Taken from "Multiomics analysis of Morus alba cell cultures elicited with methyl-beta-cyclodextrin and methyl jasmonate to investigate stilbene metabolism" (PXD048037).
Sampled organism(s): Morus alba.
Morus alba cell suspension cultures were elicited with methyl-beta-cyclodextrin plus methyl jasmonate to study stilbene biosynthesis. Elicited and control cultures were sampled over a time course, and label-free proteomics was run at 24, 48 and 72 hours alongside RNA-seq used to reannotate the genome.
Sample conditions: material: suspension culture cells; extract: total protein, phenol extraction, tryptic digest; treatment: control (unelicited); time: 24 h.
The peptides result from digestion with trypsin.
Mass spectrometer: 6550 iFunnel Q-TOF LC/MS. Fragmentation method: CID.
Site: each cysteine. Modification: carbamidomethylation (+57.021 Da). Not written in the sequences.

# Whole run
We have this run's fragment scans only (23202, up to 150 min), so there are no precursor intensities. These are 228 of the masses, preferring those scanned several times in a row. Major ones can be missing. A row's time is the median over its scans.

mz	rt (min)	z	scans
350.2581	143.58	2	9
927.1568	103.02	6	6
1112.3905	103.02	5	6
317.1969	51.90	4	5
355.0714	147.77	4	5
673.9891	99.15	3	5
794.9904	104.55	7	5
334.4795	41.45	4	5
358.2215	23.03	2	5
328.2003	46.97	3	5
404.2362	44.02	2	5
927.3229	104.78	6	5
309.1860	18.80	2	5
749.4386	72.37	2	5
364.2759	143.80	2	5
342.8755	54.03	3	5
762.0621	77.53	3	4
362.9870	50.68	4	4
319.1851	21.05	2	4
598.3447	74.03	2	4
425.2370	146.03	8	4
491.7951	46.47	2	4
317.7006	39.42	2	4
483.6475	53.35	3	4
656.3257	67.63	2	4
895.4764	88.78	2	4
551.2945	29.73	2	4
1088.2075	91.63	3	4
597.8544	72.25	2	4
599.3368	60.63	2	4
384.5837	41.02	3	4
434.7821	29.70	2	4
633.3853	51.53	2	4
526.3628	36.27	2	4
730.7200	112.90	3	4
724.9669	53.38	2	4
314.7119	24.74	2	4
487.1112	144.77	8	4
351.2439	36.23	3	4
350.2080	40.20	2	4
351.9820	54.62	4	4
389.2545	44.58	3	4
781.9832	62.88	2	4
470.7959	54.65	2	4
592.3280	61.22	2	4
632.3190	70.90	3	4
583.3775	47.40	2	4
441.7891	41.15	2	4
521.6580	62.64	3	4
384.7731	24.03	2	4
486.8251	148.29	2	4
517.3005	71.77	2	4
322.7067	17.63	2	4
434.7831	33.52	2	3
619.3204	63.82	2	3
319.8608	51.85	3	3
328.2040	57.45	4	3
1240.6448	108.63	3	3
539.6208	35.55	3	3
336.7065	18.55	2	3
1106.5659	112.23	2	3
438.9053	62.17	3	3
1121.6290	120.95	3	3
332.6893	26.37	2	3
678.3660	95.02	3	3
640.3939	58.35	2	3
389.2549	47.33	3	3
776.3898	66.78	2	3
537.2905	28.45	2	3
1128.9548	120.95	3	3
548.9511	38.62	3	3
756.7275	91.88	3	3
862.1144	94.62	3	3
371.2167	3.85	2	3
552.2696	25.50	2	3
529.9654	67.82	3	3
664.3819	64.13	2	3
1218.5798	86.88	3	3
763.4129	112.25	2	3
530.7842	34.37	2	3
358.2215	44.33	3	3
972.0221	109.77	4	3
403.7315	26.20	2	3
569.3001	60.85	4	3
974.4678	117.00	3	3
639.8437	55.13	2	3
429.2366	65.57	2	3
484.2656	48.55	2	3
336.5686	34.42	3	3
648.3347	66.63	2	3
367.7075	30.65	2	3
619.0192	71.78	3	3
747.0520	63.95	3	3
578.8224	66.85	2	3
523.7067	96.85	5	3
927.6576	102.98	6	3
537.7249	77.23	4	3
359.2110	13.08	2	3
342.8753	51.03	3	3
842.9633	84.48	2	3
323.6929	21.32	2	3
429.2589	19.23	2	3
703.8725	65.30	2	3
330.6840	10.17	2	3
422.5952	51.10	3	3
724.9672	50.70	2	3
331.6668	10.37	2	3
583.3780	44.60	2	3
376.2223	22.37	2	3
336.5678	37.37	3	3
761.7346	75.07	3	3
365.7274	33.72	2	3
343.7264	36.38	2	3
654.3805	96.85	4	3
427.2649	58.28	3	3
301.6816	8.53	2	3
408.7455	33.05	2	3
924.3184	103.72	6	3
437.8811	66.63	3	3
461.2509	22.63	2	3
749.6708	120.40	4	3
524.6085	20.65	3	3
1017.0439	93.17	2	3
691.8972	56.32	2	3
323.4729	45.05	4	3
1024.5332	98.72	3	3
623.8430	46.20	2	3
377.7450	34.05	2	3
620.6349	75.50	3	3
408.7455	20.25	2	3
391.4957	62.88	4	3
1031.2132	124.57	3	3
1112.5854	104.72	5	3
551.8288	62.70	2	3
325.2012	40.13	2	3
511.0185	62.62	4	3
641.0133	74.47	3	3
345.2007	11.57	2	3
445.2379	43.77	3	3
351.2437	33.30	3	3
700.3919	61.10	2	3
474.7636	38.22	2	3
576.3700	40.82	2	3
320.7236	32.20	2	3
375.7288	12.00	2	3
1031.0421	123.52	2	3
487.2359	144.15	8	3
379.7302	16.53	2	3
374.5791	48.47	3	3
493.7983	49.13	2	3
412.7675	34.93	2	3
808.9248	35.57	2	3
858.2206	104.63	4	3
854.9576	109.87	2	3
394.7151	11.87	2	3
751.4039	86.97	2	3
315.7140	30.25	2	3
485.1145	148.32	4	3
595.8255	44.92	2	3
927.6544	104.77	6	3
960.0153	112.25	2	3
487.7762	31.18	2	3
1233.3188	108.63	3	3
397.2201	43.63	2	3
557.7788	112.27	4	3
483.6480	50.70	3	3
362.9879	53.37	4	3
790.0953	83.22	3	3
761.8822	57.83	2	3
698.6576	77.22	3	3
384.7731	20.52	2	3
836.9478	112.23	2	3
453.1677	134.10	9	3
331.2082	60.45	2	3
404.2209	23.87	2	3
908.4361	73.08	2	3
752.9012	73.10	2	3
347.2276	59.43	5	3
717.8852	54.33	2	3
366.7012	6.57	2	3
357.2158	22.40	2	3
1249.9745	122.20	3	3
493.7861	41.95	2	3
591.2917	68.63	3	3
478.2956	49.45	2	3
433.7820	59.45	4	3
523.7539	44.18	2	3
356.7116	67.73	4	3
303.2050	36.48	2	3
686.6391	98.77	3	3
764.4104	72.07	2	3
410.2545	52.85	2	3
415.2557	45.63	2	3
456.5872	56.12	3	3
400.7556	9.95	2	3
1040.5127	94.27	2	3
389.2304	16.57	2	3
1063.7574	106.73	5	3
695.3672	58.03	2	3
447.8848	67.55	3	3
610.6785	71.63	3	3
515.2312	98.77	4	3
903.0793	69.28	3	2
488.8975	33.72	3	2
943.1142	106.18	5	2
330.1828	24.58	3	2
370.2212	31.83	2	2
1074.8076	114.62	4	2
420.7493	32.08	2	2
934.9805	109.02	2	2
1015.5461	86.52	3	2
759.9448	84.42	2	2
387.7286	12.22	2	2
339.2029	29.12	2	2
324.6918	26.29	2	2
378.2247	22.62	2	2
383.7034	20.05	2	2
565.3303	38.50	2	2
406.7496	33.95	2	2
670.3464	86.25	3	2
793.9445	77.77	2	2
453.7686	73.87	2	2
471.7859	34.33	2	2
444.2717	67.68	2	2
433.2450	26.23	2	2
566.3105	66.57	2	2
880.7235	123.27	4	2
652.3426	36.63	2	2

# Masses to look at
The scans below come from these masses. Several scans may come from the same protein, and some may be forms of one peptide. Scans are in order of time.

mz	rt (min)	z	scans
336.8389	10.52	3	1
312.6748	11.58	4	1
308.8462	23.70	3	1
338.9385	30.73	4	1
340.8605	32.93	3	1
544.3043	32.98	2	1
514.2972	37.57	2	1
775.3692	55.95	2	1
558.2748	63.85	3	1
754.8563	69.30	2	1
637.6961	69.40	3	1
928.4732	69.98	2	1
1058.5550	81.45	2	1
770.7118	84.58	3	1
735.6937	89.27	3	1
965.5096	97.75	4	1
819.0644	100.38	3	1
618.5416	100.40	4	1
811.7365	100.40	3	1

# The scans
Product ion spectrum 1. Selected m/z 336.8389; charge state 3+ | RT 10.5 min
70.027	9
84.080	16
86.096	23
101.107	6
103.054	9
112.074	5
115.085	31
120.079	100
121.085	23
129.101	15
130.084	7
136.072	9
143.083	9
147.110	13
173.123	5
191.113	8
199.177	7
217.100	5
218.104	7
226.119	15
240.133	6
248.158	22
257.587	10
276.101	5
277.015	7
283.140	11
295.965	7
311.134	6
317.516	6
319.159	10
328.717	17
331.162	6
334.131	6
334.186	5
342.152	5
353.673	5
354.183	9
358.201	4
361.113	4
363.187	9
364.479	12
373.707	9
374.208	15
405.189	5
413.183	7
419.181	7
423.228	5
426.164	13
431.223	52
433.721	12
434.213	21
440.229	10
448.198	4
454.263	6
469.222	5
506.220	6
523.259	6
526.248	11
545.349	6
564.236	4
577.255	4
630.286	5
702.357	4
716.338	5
Rank 1: FDDKEVQK (confidence 95%)
Source protein: Luminal-binding protein 5 (L484_007819, W9RWI9, Morus notabilis)
Ions assigned:
147.110: y1
373.707: y6++
431.223: y7++
506.220: b4
129.101: y1-H2O
130.084: y1-NH3
716.338: b6-H2O
331.162: precursor-NH3+++
84.080: immonium K-NH3
101.107: immonium K
120.079: immonium F

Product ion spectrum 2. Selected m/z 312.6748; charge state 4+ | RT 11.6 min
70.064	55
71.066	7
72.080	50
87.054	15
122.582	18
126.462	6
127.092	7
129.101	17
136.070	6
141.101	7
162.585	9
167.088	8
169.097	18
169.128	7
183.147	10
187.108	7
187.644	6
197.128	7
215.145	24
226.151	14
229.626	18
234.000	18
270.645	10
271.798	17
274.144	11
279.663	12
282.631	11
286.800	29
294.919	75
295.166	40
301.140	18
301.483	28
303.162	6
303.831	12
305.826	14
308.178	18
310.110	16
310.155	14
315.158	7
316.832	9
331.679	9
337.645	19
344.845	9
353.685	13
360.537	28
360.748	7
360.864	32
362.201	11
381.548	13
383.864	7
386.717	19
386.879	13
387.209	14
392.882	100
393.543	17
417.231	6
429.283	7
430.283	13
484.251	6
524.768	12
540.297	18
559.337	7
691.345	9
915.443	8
Rank 1: APLGHDVEGKPK (confidence 95%)
Source protein: NADH-cytochrome b5 reductase (L484_005844, W9QFK6, Morus notabilis)
Ions assigned:
429.283: y4
215.145: y4++
279.663: y5++
386.717: y7++
303.831: y8+++
540.297: y10++
360.537: y10+++
392.882: y11+++
169.097: b2
129.101: y1-H2O
229.626: b5-H2O++
141.101: a2
70.064: immonium P
72.080: immonium V
71.066: immonium P 13C

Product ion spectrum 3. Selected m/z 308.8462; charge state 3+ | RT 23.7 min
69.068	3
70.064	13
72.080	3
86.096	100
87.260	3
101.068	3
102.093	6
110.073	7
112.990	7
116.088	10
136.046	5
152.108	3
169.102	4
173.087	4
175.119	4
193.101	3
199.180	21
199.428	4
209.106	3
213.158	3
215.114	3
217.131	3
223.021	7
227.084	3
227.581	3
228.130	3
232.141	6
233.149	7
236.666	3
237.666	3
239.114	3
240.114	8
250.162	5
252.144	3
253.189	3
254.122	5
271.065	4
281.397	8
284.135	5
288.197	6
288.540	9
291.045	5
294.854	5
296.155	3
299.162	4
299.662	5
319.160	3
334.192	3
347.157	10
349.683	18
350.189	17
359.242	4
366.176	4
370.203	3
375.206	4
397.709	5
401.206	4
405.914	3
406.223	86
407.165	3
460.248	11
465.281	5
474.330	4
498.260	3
Rank 1: ILTHLDGR (confidence 95%)
Source protein: DnaJ-like protein (L484_012593, W9QKT3, Morus notabilis)
Ions assigned:
175.119: y1
232.141: y2
460.248: y4
299.162: y5++
349.683: y6++
406.223: y7++
465.281: b4
233.149: b4++
215.114: y2-NH3
397.709: y7-NH3++
199.180: a2
239.114: int TH
366.176: int HLD
86.096: immonium L/I
110.073: immonium H

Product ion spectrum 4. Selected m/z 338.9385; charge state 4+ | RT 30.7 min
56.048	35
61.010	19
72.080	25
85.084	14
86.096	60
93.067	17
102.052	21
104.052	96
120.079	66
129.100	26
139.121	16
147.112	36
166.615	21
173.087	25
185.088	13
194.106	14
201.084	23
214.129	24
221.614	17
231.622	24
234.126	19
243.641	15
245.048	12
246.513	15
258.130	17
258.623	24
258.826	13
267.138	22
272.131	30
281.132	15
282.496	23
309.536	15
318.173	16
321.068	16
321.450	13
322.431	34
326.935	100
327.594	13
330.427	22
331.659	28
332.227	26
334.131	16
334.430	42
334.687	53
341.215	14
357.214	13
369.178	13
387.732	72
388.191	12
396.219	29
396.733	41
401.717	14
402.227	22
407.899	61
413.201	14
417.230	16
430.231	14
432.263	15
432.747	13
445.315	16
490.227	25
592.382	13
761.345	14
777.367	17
Rank 1: MKETAEAFLGKK (confidence 99%)
Source protein: Luminal-binding protein 5 (L484_007819, W9RWI9, Morus notabilis)
Ions assigned:
147.112: y1
332.227: y3
445.315: y4
592.382: y5
396.733: y7++
407.899: y11+++
490.227: b4
761.345: b7
129.100: y1-H2O
387.732: y7-H2O++
272.131: b5-H2O++
334.430: precursor-H2O++++
430.231: int KETA
86.096: immonium L/I
104.052: immonium M
120.079: immonium F

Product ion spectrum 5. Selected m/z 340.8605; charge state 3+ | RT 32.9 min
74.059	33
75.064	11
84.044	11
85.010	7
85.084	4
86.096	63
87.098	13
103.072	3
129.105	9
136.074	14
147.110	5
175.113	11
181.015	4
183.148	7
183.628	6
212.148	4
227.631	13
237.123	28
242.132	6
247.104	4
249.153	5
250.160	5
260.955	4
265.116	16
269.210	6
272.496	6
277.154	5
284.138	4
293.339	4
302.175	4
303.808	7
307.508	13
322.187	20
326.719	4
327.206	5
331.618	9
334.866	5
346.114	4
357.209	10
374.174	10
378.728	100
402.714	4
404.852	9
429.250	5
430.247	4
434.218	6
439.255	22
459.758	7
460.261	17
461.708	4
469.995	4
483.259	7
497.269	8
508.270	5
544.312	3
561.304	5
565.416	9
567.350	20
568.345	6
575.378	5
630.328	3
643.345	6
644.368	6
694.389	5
Rank 1: TYLGRPWK (confidence 95%)
Source protein: Pectinesterase (L484_011120, W9QFI6, Morus notabilis)
Ions assigned:
147.110: y1
74.059: y1++
430.247: y3
322.187: y5++
378.728: y6++
460.261: y7++
265.116: b2
247.104: b2-H2O
237.123: a2
277.154: int YL
284.138: int PW
86.096: immonium L/I
136.074: immonium Y
87.098: immonium L/I 13C

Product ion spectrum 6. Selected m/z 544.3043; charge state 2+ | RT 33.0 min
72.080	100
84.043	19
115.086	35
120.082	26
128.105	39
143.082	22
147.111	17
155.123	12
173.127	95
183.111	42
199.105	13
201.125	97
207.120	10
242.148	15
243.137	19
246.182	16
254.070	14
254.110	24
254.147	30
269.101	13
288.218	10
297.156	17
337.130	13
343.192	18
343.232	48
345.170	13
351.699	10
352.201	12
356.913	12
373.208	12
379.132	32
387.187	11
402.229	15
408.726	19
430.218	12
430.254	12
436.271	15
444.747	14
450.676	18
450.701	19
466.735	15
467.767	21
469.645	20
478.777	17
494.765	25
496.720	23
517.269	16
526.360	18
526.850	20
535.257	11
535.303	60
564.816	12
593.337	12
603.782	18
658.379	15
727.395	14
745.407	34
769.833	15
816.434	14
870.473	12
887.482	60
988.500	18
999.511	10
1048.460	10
Rank 1: VTAASDLSPVK (confidence 99%)
Source protein: Pectinesterase (L484_011120, W9QFI6, Morus notabilis)
Ions assigned:
147.111: y1
246.182: y2
343.232: y3
658.379: y6
745.407: y7
373.208: y7++
816.434: y8
408.726: y8++
887.482: y9
494.765: y10++
201.125: b2
343.192: b4
727.395: y7-H2O
870.473: y9-NH3
183.111: b2-H2O
254.147: b3-H2O
173.127: a2
535.303: precursor-H2O++
115.086: int AA-CO
143.082: int AA
387.187: int ASDL
72.080: immonium V

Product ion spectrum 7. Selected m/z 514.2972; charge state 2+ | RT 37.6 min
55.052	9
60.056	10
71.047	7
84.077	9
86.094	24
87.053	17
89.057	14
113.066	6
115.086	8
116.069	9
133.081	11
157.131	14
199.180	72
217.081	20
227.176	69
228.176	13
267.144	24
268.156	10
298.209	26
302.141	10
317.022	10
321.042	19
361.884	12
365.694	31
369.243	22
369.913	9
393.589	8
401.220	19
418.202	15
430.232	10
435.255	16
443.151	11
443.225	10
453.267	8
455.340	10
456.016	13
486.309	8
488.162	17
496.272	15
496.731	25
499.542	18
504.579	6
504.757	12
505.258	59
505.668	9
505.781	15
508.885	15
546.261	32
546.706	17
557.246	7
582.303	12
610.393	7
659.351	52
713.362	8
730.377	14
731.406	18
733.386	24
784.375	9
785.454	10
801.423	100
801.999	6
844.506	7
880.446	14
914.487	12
Rank 1: LLAALQENR (confidence 99%)
Source protein: Lon protease homolog, mitochondrial (L484_005699, W9SNF1, Morus notabilis)
Ions assigned:
418.202: y3
546.261: y4
659.351: y5
730.377: y6
365.694: y6++
801.423: y7
401.220: y7++
914.487: y8
227.176: b2
298.209: b3
369.243: b4
610.393: b6
713.362: y6-NH3
199.180: a2
505.781: precursor-NH3++
86.094: immonium L/I

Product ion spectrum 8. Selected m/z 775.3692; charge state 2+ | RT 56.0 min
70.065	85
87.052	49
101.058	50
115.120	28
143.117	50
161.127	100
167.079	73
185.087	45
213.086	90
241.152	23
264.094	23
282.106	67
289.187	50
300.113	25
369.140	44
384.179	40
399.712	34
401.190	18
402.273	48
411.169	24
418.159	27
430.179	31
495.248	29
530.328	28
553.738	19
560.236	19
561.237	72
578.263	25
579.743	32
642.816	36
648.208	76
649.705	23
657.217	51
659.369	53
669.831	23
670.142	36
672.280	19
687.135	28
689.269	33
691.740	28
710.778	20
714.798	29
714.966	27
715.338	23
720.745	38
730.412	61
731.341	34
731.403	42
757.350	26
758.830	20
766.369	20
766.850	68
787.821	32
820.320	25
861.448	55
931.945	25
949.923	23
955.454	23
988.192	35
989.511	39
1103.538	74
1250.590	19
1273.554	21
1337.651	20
Rank 1: unassigned

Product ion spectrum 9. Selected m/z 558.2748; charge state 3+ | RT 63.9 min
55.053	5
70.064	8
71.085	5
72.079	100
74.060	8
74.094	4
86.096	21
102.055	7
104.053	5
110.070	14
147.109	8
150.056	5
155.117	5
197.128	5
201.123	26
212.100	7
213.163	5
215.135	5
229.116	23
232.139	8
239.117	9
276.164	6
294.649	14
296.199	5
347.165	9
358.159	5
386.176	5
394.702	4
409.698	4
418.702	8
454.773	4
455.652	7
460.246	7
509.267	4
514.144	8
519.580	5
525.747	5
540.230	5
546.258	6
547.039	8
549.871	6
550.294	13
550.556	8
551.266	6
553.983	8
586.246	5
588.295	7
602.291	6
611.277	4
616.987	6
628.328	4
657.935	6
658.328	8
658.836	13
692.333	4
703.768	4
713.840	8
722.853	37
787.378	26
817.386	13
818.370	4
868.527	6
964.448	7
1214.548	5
Rank 1: VEELTHFPEMLDGR (confidence 99%)
Source protein: Bifunctional purine biosynthesis protein PurH (L484_015524, W9RJE8, Morus notabilis)
Ions assigned:
232.139: y2
347.165: y3
460.246: y4
817.386: y7
964.448: y8
551.266: y9++
658.328: y11++
722.853: y12++
787.378: y13++
229.116: b2
358.159: b3
713.840: y12-H2O++
201.123: a2
70.064: immonium P
72.079: immonium V
74.060: immonium T
86.096: immonium L/I
102.055: immonium E
104.053: immonium M
110.070: immonium H
658.836: y11++ 13C

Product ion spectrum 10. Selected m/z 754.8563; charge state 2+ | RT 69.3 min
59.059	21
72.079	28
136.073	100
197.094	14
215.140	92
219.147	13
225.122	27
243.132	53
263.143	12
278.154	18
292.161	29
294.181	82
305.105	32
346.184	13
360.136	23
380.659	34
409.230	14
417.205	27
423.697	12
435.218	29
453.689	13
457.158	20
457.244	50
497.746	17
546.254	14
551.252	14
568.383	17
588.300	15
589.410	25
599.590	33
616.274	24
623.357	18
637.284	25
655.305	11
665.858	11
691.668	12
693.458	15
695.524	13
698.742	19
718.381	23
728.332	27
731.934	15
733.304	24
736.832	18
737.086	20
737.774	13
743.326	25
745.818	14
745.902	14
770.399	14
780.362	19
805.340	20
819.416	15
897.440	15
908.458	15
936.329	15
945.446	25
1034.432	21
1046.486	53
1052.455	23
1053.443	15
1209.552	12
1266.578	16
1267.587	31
Rank 1: ELGYTEEMVYKF (confidence 99%)
Source protein: NADH-cytochrome b5 reductase (L484_005844, W9QFK6, Morus notabilis)
Ions assigned:
294.181: y2
457.244: y3
945.446: y7
1046.486: y8
1209.552: y9
1266.578: y10
243.132: b2
1052.455: b9
225.122: b2-H2O
546.254: b5-H2O
1034.432: b9-H2O
215.140: a2
72.079: immonium V
136.073: immonium Y

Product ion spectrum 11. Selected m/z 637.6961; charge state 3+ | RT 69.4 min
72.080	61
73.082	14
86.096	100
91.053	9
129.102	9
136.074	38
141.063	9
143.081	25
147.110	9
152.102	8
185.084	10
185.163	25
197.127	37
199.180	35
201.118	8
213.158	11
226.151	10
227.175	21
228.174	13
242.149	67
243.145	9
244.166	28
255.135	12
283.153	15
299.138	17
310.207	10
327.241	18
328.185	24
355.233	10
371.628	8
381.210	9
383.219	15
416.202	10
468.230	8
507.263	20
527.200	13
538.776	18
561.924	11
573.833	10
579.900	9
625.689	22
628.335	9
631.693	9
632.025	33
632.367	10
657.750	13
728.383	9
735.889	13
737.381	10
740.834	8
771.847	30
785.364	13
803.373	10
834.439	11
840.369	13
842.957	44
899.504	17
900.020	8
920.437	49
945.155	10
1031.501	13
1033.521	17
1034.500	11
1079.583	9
Rank 1: LLTISNHVSNILVM(+15.99)VNK (confidence 90%)
Source protein: Pectinesterase (L484_011120, W9QFI6, Morus notabilis)
Ions assigned:
147.110: y1
507.263: y4
735.889: y13++
842.957: y15++
899.504: y16++
227.175: b2
1079.583: b10
129.102: y1-H2O
243.145: y2-H2O
834.439: y15-NH3++
199.180: a2
631.693: precursor-H2O+++
632.025: precursor-NH3+++
72.080: immonium V
86.096: immonium L/I

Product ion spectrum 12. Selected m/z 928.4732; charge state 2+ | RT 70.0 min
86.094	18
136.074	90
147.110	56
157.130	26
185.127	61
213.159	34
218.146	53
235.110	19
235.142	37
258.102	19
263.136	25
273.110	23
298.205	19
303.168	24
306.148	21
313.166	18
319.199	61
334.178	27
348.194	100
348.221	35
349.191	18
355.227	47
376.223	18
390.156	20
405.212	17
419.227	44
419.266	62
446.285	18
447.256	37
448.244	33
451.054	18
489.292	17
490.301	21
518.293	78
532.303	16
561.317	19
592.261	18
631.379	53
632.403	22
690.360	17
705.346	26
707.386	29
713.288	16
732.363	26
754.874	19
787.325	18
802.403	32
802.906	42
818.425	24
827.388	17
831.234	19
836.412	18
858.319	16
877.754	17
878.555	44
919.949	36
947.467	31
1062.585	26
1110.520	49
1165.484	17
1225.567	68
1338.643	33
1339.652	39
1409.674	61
Rank 1: LAYVALDYEQELETAK (confidence 99%)
Source protein: Actin-7 (L484_007901, W9REV6, Morus notabilis)
Ions assigned:
147.110: y1
218.146: y2
319.199: y3
448.244: y4
561.317: y5
690.360: y6
818.425: y7
947.467: y8
1110.520: y9
1225.567: y10
1338.643: y11
1409.674: y12
705.346: y12++
754.874: y13++
836.412: y14++
185.127: b2
348.194: b3
447.256: b4
518.293: b5
631.379: b6
827.388: y14-H2O++
419.266: a4
490.301: a5
919.949: precursor-NH3++
235.142: int YV-CO
263.136: int YV
405.212: int AYVA
86.094: immonium L/I
136.074: immonium Y
1339.652: y11 13C

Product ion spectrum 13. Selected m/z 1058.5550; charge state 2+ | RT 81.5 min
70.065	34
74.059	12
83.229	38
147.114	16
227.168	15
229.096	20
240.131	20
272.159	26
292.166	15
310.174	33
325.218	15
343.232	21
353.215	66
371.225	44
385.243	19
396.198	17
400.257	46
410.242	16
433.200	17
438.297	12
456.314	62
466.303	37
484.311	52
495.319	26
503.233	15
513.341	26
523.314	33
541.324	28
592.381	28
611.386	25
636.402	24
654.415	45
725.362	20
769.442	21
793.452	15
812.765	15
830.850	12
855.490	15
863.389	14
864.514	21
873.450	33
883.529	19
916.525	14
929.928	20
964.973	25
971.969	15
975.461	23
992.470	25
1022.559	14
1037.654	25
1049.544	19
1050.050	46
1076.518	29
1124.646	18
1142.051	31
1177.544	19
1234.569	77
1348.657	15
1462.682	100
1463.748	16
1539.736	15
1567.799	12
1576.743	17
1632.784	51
Rank 1: LGTVIGIDLGTTYSCVGVYK (confidence 99%)
Source protein: Luminal-binding protein 5 (L484_007819, W9RWI9, Morus notabilis)
Ions assigned:
147.114: y1
310.174: y2
725.362: y6
975.461: y8
1076.518: y9
1177.544: y10
1234.569: y11
1462.682: y13
1632.784: y15
873.450: y16++
272.159: b3
371.225: b4
484.311: b5
541.324: b6
654.415: b7
769.442: b8
292.166: y2-H2O
964.973: y18-NH3++
353.215: b4-H2O
466.303: b5-H2O
523.314: b6-H2O
636.402: b7-H2O
864.514: b9-H2O
343.232: a4
456.314: a5
513.341: a6
1049.544: precursor-H2O++
1050.050: precursor-NH3++
74.059: immonium T

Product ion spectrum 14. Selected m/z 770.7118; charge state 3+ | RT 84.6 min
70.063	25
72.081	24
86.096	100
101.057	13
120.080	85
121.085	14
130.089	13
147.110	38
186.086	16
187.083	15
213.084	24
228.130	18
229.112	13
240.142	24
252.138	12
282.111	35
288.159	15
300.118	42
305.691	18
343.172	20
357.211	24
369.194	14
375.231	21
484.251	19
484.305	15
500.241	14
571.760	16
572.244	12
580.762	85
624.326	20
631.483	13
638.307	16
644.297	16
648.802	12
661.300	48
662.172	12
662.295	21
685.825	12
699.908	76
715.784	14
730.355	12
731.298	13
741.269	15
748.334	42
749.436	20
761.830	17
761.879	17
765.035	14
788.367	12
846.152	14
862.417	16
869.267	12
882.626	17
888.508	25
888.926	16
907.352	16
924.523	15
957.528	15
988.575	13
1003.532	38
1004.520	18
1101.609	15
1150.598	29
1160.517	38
Rank 1: LYIHFTVEFPDSLSPEQCK (confidence 90%)
Source protein: DnaJ-like protein (L484_012593, W9QKT3, Morus notabilis)
Ions assigned:
661.300: y5
748.334: y6
1160.517: y10
580.762: y10++
1003.532: b8
1150.598: b9
624.326: b10++
130.089: y1-NH3
731.298: y6-NH3
571.760: y10-H2O++
572.244: y10-NH3++
765.035: precursor-NH3+++
282.111: int PDS-H2O
288.159: int SLS
300.118: int PDS
500.241: int PDSLS
70.063: immonium P
72.081: immonium V
86.096: immonium L/I
120.080: immonium F
121.085: immonium F 13C

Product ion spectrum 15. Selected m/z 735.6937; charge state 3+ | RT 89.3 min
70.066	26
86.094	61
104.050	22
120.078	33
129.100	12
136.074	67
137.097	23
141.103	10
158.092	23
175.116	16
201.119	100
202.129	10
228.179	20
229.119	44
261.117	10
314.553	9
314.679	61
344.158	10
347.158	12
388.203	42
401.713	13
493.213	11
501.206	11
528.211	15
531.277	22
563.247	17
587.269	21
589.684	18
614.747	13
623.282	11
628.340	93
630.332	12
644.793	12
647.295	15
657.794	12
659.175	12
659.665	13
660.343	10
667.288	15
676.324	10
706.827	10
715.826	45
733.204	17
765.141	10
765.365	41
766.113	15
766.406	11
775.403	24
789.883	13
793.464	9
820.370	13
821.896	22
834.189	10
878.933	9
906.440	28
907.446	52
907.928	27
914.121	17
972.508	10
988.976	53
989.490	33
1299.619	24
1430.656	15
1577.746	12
Rank 1: unassigned

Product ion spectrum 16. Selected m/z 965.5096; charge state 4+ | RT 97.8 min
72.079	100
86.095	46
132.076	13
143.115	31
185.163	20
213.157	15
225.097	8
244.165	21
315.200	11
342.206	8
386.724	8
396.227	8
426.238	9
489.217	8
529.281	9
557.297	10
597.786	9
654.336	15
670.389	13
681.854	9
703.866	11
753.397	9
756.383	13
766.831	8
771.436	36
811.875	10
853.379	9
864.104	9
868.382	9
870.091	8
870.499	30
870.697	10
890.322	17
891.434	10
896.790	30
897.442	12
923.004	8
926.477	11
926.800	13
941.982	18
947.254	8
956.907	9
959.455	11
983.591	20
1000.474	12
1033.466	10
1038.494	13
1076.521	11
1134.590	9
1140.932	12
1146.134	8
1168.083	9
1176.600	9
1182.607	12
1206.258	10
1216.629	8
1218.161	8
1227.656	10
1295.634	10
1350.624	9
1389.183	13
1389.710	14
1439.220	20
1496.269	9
Rank 1: LVEVEGSHTIQNVYDSLDVHVGQSVAVLVTLNQAPK (confidence 90%)
Source protein: L-ascorbate oxidase-like protein (L484_013221, W9SSL4, Morus notabilis)
Ions assigned:
244.165: y2
315.200: y3
557.297: y5
670.389: y6
771.436: y7
870.499: y8
983.591: y9
213.157: b2
342.206: b3
654.336: b12++
703.866: b13++
1000.474: b18++
1168.083: b21++
1389.183: b26++
926.477: b26+++
426.238: y4-NH3
1218.161: y23-H2O++
1496.269: y28-NH3++
1176.600: b11-NH3
1389.710: b13-NH3
1295.634: b24-NH3++
185.163: a2
225.097: int SH
72.079: immonium V
86.095: immonium L/I

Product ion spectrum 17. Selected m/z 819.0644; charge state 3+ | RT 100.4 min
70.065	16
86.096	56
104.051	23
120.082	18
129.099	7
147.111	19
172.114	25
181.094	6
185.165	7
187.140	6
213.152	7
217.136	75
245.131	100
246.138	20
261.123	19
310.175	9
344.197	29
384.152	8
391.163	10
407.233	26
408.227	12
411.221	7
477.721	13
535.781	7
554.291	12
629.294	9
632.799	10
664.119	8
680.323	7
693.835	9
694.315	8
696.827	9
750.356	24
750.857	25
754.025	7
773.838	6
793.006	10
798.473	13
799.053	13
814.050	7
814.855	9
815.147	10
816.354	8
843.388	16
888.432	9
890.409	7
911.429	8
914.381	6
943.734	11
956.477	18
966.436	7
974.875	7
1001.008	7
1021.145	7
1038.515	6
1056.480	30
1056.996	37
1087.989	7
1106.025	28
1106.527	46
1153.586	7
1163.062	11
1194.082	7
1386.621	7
Rank 1: MLVYQDLLSGDELLSDSFPYK and a sodium ion in place of a proton (+21.982 Da), position not fixed by the fragments (confidence 90%)
Source protein: Translationally-controlled tumor protein homolog (L484_023512, W9RVE9, Morus notabilis)
Ions assigned:
147.111: y1
310.175: y2
407.233: y3
554.291: y4
843.388: y7
956.477: y8
696.827: y12++
1056.480: y18++
1106.025: y19++
245.131: b2
344.197: b3
750.356: b6
1386.621: b12
966.436: y17-NH3++
1153.586: y20-H2O++
217.136: a2
261.123: int PY
70.065: immonium P
86.096: immonium L/I
104.051: immonium M
120.082: immonium F
1106.527: y19++ 13C

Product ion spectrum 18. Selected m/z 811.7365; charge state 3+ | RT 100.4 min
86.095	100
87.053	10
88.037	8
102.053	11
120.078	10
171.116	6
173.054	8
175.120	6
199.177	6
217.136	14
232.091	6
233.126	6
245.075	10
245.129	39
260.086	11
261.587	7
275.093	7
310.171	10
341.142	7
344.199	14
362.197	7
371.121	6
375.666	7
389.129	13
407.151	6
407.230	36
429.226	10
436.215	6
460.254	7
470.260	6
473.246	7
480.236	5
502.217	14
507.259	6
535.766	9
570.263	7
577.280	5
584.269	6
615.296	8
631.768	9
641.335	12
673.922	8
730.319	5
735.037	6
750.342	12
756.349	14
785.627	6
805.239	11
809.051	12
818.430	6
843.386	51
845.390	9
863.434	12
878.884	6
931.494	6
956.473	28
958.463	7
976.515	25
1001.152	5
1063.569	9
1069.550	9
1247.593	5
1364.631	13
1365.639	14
Against scan 17, the neutral mass is about 21.98 Da lighter. Recurring here: that scan's b2, b3, b6, y2, y3, y7 and y8. Moved by the same mass: scan 17's b12 to 1364.631.
Rank 1: MLVYQDLLSGDELLSDSFPYK (confidence 99%)
Source protein: Translationally-controlled tumor protein homolog (L484_023512, W9RVE9, Morus notabilis)
Ions assigned:
310.171: y2
407.230: y3
641.335: y5
756.349: y6
843.386: y7
956.473: y8
1069.550: y9
245.129: b2
344.199: b3
507.259: b4
750.342: b6
863.434: b7
976.515: b8
1063.569: b9
1364.631: b12
217.136: a2
173.054: int GD
245.075: int DE
260.086: int SGD
389.129: int SGDE
407.151: int YQD
470.260: int QDLL
86.095: immonium L/I
88.037: immonium D
102.053: immonium E
120.078: immonium F
1365.639: b12 13C

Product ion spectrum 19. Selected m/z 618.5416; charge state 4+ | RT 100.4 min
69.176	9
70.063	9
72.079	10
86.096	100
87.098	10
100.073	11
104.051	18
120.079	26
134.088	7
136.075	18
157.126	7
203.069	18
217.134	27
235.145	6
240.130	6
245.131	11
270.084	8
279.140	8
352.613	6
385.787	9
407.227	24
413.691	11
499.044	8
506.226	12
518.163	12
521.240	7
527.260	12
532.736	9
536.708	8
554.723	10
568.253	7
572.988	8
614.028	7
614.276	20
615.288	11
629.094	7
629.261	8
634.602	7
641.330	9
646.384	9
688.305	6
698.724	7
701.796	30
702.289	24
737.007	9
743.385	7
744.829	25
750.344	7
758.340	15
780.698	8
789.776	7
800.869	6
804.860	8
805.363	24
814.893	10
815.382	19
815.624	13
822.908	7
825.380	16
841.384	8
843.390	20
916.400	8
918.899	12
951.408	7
Rank 1: MLVYQDLLSGDELLSDSFPYK with a calcium ion in place of two protons (+37.947 Da); the site is not settled (confidence 40%)
Source protein: Translationally-controlled tumor protein homolog (L484_023512, W9RVE9, Morus notabilis), if the peptide is right
Ions assigned:
407.227: y3
641.330: y5
843.390: y7
804.860: y14++
918.899: y16++
532.736: y18++++
245.131: b2
750.344: b6
825.380: y7-H2O
413.691: y7-NH3++
217.134: a2
614.028: precursor-H2O++++
614.276: precursor-NH3++++
506.226: int VYQD
70.063: immonium P
72.079: immonium V
86.096: immonium L/I
104.051: immonium M
120.079: immonium F
136.075: immonium Y
87.098: immonium L/I 13C

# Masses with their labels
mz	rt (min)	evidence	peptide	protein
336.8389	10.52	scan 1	FDDKEVQK	Luminal-binding protein 5 (W9RWI9)
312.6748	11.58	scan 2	APLGHDVEGKPK	NADH-cytochrome b5 reductase (W9QFK6)
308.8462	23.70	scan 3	ILTHLDGR	DnaJ-like protein (W9QKT3)
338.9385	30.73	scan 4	MKETAEAFLGKK	Luminal-binding protein 5 (W9RWI9)
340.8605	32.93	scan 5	TYLGRPWK	Pectinesterase (W9QFI6)
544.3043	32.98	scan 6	VTAASDLSPVK	Pectinesterase (W9QFI6)
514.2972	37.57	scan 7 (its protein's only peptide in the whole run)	LLAALQENR	Lon protease homolog, mitochondrial (W9SNF1) (rests on one peptide)
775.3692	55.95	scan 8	unassigned	-
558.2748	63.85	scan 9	VEELTHFPEMLDGR	Bifunctional purine biosynthesis protein PurH (W9RJE8)
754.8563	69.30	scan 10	ELGYTEEMVYKF	NADH-cytochrome b5 reductase (W9QFK6)
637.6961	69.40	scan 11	LLTISNHVSNILVM(+15.99)VNK	Pectinesterase (W9QFI6)
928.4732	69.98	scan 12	LAYVALDYEQELETAK	Actin-7 (W9REV6)
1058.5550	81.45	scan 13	LGTVIGIDLGTTYSCVGVYK	Luminal-binding protein 5 (W9RWI9)
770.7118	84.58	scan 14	LYIHFTVEFPDSLSPEQCK	DnaJ-like protein (W9QKT3)
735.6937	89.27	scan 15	unassigned	-
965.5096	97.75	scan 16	LVEVEGSHTIQNVYDSLDVHVGQSVAVLVTLNQAPK	L-ascorbate oxidase-like protein (W9SSL4)
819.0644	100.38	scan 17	MLVYQDLLSGDELLSDSFPYK, carrying a sodium ion in place of a proton (+21.982 Da) at an undetermined site	Translationally-controlled tumor protein homolog (W9RVE9)
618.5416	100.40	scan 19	MLVYQDLLSGDELLSDSFPYK with a calcium ion in place of two protons (+37.947 Da) (unlocalised) (only a guess)	Translationally-controlled tumor protein homolog (W9RVE9), if the peptide is right
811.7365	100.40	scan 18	MLVYQDLLSGDELLSDSFPYK	Translationally-controlled tumor protein homolog (W9RVE9)

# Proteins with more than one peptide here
- Scans 1, 4 and 13: 3 peptides of Luminal-binding protein 5 (L484_007819, W9RWI9, Morus notabilis). These scans cover residues 35-54, 110-117 and 160-171 of its 667 residues.
- Scans 2 and 10: 2 peptides of NADH-cytochrome b5 reductase (L484_005844, W9QFK6, Morus notabilis). These scans cover residues 134-145 and 333-344 of its 344 residues.
- Scans 3 and 14: 2 peptides of DnaJ-like protein (L484_012593, W9QKT3, Morus notabilis). These scans cover residues 290-297 and 334-352 of its 417 residues.
- Scans 5, 6 and 11: 3 peptides of Pectinesterase (L484_011120, W9QFI6, Morus notabilis). These scans cover residues 111-127, 439-449 and 454-461 of its 553 residues.